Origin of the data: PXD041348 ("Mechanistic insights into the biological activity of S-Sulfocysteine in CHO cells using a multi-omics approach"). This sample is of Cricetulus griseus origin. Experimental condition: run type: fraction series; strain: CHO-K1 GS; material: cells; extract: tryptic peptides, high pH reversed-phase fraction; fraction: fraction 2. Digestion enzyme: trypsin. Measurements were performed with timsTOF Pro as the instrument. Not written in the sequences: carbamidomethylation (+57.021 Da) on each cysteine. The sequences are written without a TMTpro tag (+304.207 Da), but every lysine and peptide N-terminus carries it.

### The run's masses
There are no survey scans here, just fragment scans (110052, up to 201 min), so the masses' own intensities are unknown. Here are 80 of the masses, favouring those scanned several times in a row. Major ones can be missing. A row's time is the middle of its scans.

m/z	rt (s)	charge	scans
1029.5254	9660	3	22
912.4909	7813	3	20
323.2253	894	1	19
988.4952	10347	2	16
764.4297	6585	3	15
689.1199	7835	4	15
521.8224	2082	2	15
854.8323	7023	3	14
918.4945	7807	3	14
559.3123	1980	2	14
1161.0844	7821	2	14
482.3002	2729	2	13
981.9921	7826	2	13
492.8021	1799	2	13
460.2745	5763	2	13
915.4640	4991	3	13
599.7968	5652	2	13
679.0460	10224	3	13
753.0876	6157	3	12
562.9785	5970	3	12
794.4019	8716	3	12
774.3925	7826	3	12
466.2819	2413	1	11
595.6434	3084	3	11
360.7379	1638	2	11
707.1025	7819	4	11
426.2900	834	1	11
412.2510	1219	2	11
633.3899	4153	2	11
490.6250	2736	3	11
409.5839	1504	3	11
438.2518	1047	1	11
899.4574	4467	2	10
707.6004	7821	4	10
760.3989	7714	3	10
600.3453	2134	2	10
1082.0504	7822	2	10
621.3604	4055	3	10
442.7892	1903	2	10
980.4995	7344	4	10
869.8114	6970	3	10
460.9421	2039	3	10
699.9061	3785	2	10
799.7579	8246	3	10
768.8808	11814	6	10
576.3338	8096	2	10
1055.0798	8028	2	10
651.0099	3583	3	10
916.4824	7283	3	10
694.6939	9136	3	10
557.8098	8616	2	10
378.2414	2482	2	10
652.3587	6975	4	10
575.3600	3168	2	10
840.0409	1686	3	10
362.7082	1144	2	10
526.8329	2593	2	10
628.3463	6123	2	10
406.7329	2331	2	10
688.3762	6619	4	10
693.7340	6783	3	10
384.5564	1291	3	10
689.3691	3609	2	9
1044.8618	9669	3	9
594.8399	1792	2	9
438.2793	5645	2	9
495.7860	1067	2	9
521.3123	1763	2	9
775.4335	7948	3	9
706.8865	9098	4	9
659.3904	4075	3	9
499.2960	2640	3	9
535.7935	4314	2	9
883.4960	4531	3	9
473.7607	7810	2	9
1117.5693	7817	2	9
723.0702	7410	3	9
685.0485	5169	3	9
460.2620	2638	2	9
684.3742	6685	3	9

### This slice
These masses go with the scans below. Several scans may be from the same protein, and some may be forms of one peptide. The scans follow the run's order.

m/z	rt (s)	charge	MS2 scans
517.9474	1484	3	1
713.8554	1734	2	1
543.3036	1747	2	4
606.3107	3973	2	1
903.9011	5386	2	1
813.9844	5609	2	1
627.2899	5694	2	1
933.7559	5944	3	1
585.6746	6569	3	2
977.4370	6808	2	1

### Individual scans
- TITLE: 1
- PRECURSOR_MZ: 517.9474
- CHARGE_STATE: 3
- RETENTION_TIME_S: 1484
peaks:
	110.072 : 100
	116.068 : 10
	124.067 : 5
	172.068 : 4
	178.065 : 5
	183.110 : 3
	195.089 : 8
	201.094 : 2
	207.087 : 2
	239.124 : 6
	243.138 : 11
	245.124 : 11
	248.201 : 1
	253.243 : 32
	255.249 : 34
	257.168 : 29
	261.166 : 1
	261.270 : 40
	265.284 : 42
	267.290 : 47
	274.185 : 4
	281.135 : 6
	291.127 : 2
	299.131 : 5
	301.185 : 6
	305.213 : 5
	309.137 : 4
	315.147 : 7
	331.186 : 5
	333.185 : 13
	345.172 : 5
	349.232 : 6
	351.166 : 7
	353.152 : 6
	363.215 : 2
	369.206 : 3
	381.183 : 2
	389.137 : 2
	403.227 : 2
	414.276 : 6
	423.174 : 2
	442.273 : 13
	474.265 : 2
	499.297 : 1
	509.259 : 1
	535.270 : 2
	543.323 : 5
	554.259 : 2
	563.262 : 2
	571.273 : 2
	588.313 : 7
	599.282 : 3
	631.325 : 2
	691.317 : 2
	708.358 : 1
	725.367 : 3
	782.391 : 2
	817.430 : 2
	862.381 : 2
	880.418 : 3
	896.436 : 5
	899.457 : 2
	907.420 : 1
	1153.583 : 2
Likeliest peptide: HTINGHNAEVR, confident
Source protein: Heterogeneous nuclear ribonucleoproteins A2/B1 (Hnrnpa2b1, A0A8C2MXI6)
Annotation:
110.072 imm H
274.185 y2
305.213 intact tag
403.227 y3
414.276 a1
423.174 internal NGHN
442.273 b1
474.265 y4
543.323 b2
571.273 y5-17
588.313 y5
631.325 b9-17^2
725.367 y6
782.391 y7
896.436 y8

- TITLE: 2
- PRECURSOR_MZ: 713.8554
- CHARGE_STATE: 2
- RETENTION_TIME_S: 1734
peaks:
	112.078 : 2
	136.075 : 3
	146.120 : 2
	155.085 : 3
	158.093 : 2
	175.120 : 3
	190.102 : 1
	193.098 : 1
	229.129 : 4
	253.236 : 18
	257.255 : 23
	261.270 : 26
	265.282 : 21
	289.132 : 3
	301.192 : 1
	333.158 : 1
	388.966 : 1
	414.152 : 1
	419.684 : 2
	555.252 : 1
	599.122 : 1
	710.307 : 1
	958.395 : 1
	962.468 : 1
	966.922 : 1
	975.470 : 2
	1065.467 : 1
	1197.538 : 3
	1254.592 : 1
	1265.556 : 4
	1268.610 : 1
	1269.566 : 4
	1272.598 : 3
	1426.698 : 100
Likeliest peptide: GPGGSGGSGGYGGR, tentative
Source protein: Heterogeneous nuclear ribonucleoproteins A2/B1 (Hnrnpa2b1, A0A8C2MXI6), if the peptide is right
Annotation:
136.075 imm Y
158.093 y1-17
175.120 y1
975.470 b10
1065.467 y13
1426.698 prec

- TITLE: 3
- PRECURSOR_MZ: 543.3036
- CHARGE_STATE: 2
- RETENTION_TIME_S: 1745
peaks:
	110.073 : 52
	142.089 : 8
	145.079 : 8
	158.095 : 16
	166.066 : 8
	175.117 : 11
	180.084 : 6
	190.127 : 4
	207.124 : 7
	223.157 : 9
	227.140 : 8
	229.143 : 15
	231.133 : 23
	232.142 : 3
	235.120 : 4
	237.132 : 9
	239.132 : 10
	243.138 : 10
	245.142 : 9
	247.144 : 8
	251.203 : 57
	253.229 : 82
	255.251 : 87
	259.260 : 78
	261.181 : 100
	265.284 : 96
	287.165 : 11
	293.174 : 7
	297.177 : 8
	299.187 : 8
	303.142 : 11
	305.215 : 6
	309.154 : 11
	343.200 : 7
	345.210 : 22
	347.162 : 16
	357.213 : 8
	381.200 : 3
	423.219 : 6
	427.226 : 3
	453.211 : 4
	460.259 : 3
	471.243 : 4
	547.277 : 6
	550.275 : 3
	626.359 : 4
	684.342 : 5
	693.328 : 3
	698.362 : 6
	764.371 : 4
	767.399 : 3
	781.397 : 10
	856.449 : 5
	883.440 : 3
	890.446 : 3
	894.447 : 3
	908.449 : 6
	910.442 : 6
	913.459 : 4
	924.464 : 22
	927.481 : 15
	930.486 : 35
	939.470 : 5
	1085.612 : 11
Likeliest peptide: PHSIDGR, fairly confident
Source protein: Heterogeneous nuclear ribonucleoproteins A2/B1 (Hnrnpa2b1, A0A8C2MXI6)
Annotation:
110.073 imm H
158.095 y1-17
175.117 y1
232.142 y2
305.215 intact tag
347.162 y3
460.259 y4
547.277 y5
626.359 b3
684.342 y6

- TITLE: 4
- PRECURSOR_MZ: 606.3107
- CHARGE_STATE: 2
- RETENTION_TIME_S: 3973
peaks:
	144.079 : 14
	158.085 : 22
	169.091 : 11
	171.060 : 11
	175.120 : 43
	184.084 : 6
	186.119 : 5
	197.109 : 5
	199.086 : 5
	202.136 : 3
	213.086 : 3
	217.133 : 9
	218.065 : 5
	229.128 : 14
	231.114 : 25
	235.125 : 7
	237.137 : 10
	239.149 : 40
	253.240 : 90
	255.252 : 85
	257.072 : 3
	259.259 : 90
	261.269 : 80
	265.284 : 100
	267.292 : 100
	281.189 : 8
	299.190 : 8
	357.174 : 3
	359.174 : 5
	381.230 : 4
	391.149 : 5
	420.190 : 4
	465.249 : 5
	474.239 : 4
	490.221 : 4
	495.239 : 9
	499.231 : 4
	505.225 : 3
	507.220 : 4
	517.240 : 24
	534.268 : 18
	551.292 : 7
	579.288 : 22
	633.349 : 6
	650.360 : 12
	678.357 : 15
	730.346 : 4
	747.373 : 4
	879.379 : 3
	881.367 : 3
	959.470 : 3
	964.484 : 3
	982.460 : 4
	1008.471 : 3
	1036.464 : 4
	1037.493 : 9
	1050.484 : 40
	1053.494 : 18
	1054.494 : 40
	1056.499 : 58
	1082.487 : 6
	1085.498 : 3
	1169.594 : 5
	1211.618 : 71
Likeliest peptide: CNVPFDR, fairly confident
Source protein: SRA stem-loop-interacting RNA-binding protein, mitochondrial isoform X1 (Slirp, A0A9J7JPW5)
Annotation:
175.120 y1
420.190 y3-17
465.249 b1
517.240 y4-17
534.268 y4
551.292 a2
579.288 b2
650.360 a3
678.357 b3
730.346 y6-17
747.373 y6
1037.493 b6
1211.618 prec

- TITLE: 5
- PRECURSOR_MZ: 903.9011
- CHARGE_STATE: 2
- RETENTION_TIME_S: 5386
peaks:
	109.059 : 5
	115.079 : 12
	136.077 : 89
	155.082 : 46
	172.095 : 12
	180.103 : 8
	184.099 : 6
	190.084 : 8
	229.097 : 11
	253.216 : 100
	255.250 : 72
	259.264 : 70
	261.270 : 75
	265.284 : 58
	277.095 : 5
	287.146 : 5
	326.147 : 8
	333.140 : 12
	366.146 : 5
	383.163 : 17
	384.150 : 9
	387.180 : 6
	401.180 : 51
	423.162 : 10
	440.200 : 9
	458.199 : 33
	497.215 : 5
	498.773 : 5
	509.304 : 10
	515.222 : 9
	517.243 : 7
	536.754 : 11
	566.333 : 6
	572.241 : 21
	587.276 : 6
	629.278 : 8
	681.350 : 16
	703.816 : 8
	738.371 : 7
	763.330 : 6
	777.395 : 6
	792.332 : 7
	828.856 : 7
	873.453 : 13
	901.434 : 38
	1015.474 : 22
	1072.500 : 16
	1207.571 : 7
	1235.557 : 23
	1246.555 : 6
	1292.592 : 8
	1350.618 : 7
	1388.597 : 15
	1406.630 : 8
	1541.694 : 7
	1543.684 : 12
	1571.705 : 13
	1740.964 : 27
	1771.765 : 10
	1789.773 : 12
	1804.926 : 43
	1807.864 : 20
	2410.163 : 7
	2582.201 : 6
Likeliest peptide: GFGDGYNGYGGGPGGGN, confident
Source protein: Heterogeneous nuclear ribonucleoproteins A2/B1 (Hnrnpa2b1, A0A8C2MXI6)
Annotation:
136.077 imm Y
190.084 y2
384.150 y5-17
401.180 y5
458.199 y6
509.304 b2
515.222 y7
566.333 b3
572.241 y8
681.350 b4
738.371 b5
792.332 y10
901.434 b6
1015.474 b7
1072.500 b8
1207.571 a9
1235.557 b9
1292.592 b10
1388.597 b12-18
1406.630 b12
1543.684 b14-17

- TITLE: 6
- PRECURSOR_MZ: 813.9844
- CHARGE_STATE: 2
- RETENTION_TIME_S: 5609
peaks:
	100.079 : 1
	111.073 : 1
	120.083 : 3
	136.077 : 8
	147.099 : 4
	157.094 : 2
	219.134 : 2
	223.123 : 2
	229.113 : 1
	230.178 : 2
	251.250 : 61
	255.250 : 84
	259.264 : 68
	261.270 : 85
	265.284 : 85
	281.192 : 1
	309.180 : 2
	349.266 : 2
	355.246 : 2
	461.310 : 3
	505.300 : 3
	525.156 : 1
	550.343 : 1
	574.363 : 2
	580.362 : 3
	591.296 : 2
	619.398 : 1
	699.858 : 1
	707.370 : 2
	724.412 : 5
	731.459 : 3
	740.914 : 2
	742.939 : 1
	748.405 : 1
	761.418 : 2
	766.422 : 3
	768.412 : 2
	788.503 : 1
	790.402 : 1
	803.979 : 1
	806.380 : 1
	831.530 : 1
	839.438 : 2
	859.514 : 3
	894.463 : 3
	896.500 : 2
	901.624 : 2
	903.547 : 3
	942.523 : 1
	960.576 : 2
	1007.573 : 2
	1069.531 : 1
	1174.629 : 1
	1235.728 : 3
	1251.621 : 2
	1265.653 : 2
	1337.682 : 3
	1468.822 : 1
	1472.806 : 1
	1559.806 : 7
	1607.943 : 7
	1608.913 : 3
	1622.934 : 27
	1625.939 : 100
Likeliest peptide: GVLLTDGSEK, doubtful
Source protein: SWI/SNF related, matrix associated, actin dependent regulator of chromatin, subfamily a, member 4 (Smarca4, A0A8C2QJL0), if the peptide is right
Annotation:
461.310 b2
580.362 y2
724.412 y4
839.438 y5
903.547 b6
960.576 b7
Probably co-isolated: AELLQADEK (2+, m/z 812.97): b4 731.459, y4 766.422, y6 1007.573, b8 1174.629

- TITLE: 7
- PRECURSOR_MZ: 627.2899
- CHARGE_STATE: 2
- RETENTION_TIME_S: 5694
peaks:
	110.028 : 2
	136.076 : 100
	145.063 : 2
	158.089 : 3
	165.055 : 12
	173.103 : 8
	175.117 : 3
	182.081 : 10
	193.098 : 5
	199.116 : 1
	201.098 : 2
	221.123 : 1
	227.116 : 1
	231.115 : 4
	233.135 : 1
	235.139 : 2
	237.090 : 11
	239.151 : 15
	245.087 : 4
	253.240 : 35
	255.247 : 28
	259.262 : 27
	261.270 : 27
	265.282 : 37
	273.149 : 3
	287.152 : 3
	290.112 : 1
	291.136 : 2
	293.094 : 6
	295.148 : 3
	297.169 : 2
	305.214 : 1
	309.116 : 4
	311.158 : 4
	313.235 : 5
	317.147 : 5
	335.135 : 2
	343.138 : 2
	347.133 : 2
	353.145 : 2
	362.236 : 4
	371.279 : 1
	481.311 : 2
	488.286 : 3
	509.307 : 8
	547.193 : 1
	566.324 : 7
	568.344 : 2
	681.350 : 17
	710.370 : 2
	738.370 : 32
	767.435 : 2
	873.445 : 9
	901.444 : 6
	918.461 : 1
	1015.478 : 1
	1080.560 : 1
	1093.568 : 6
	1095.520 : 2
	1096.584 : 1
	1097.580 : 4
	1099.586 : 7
Relative to scan 5, the neutral mass is about 553.22 Da lighter. Recurring here: scan 5's b2, b3, b4, b5, b6 and b7.
Likeliest peptide: GFGDGYNGY, confident
Source protein: Heterogeneous nuclear ribonucleoproteins A2/B1 (Hnrnpa2b1, A0A8C2MXI6)
Annotation:
136.076 imm Y
182.081 y1
305.214 intact tag
335.135 y3-18
353.145 y3
362.236 b1
481.311 a2
509.307 b2
566.324 b3
681.350 b4
738.370 b5
873.445 a6
901.444 b6
1015.478 b7

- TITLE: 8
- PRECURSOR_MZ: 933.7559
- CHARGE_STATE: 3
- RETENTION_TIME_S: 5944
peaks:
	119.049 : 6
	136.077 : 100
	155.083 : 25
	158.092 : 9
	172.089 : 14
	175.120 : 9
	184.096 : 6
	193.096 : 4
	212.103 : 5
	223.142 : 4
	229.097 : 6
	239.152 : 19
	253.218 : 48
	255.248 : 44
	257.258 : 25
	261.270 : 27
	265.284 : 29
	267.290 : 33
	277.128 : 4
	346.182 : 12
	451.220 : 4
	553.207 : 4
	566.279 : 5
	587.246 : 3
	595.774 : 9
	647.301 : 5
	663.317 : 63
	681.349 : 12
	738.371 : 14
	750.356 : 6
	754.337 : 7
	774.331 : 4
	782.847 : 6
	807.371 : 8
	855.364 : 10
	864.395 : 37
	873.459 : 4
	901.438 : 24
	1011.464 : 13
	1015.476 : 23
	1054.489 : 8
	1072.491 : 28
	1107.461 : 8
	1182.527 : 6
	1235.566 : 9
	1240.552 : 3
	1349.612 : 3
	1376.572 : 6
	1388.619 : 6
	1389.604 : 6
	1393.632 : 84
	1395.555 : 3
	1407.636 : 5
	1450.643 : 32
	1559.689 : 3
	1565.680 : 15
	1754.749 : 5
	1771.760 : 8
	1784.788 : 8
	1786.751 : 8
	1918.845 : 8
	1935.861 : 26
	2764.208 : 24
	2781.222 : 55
Against scan 5, this peptide measures about 992.46 Da heavier. Shared peaks include that scan's b4, b5, b6, b7, b8 and b9. Moved by the same mass: scan 5's y2 to 1182.527 (y13 here), y5 to 1393.632 (y16 here), y6 to 1450.643 (y17 here), y10 to 1784.788 (y21 here).
Likeliest peptide: GFGDGYNGYGGGPGGGNFGGSPGYGGGR, confident
Source protein: Heterogeneous nuclear ribonucleoproteins A2/B1 (Hnrnpa2b1, A0A8C2MXI6)
Annotation:
136.077 imm Y
155.083 internal GP
158.092 y1-17
175.120 y1
212.103 internal GGP
346.182 y4
566.279 y6
663.317 y7
681.349 b4
738.371 b5
750.356 y8
754.337 y18^2
774.331 y19-17^2
782.847 y19^2
807.371 y9
855.364 y20-18^2
864.395 y10
901.438 b6
1011.464 y11
1015.476 b7
1054.489 b8-18
1072.491 b8
1182.527 y13
1235.566 b9
1349.612 b11
1376.572 y16-17
1388.619 b12-18
1389.604 b12-17
1393.632 y16
1450.643 y17
1771.760 b17-17
1784.788 y21
1918.845 b18-17
1935.861 b18

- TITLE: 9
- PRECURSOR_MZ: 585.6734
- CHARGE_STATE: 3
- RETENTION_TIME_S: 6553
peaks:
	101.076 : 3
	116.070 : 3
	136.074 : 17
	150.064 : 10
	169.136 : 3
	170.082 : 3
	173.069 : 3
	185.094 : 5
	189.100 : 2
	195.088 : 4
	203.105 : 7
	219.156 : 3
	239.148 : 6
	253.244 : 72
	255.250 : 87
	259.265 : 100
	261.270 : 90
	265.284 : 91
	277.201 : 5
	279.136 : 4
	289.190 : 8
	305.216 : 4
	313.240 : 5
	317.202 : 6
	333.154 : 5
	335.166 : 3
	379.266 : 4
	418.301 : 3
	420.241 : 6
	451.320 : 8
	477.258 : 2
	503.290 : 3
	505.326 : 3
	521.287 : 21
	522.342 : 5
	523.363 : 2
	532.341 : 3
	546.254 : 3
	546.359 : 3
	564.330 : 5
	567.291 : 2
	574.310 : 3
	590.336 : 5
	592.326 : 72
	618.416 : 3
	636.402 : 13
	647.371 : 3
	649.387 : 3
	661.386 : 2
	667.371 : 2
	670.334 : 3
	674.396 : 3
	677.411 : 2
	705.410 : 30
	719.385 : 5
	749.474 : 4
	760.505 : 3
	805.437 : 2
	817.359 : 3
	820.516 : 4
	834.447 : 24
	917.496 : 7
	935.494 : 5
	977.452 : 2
Likeliest peptide: DTALETALNAK, confident
Source protein: SWI/SNF related, matrix associated, actin dependent regulator of chromatin, subfamily a, member 4 (Smarca4, A0A8C2QJL0)
Annotation:
305.216 intact tag
420.241 b1
451.320 y1
505.326 y2-17
521.287 b2
564.330 a3
574.310 b3-18
592.326 b3
636.402 y3
677.411 a4
705.410 b4
749.474 y4
820.516 y5
834.447 b5
917.496 b6-18
935.494 b6

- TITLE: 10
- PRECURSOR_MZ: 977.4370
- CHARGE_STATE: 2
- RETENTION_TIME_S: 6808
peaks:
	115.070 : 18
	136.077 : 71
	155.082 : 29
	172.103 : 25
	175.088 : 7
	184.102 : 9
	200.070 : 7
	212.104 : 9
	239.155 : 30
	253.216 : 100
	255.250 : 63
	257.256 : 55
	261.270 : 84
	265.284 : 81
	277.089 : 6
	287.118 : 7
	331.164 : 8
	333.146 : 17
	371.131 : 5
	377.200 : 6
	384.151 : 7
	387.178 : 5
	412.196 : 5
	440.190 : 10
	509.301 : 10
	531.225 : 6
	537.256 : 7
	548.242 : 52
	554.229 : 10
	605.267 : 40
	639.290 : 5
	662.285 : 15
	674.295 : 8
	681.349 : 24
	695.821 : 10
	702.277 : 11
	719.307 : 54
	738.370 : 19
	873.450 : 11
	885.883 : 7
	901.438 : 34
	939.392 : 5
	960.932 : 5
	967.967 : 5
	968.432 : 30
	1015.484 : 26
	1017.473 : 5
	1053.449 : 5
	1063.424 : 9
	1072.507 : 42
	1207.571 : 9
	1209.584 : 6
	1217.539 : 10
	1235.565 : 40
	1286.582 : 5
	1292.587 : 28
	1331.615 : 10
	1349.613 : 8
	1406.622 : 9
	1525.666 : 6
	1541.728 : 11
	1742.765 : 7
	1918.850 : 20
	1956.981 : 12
Relative to scan 5, the neutral mass is about 147.07 Da heavier. The peaks in common include that scan's b4, b5, b6, b7, b8, b9, b10 and b12. Shifted by that mass: that scan's y5 to 548.242 (y6 here), y6 to 605.267 (y7 here), y7 to 662.285 (y8 here), y8 to 719.307 (y9 here), y10 to 939.392 (y11 here).
Likeliest peptide: GFGDGYNGYGGGPGGGNF, confident
Source protein: Heterogeneous nuclear ribonucleoproteins A2/B1 (Hnrnpa2b1, A0A8C2MXI6)
Annotation:
136.077 imm Y
155.082 internal GP
212.104 internal GGP
509.301 b2
531.225 y6-17
548.242 y6
605.267 y7
662.285 y8
681.349 b4
702.277 y9-17
719.307 y9
738.370 b5
901.438 b6
939.392 y11
968.432 prec-18^2
1015.484 b7
1053.449 y12
1072.507 b8
1207.571 a9
1217.539 b9-18
1235.565 b9
1292.587 b10
1331.615 b11-18
1349.613 b11
1406.622 b12

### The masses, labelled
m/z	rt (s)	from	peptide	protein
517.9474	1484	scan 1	HTINGHNAEVR	Hnrnpa2b1
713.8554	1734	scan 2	GPGGSGGSGGYGGR (uncertain)	Hnrnpa2b1, if the peptide is right
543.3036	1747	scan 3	PHSIDGR	Hnrnpa2b1
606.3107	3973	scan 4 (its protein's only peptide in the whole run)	CNVPFDR	Slirp (rests on one peptide)
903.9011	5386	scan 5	GFGDGYNGYGGGPGGGN	Hnrnpa2b1
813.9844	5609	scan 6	GVLLTDGSEK (only a guess)	Smarca4, if the peptide is right
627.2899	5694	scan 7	GFGDGYNGY	Hnrnpa2b1
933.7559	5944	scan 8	GFGDGYNGYGGGPGGGNFGGSPGYGGGR	Hnrnpa2b1
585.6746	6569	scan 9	DTALETALNAK	Smarca4
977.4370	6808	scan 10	GFGDGYNGYGGGPGGGNF	Hnrnpa2b1

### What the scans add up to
- Scans 1, 3, 5, 7, 8 and 10: 6 peptides of Heterogeneous nuclear ribonucleoproteins A2/B1 (Hnrnpa2b1, A0A8C2MXI6). These scans cover residues 83-89, 175-185 and 239-266 of its 353 residues. Scan 2 may belong here too.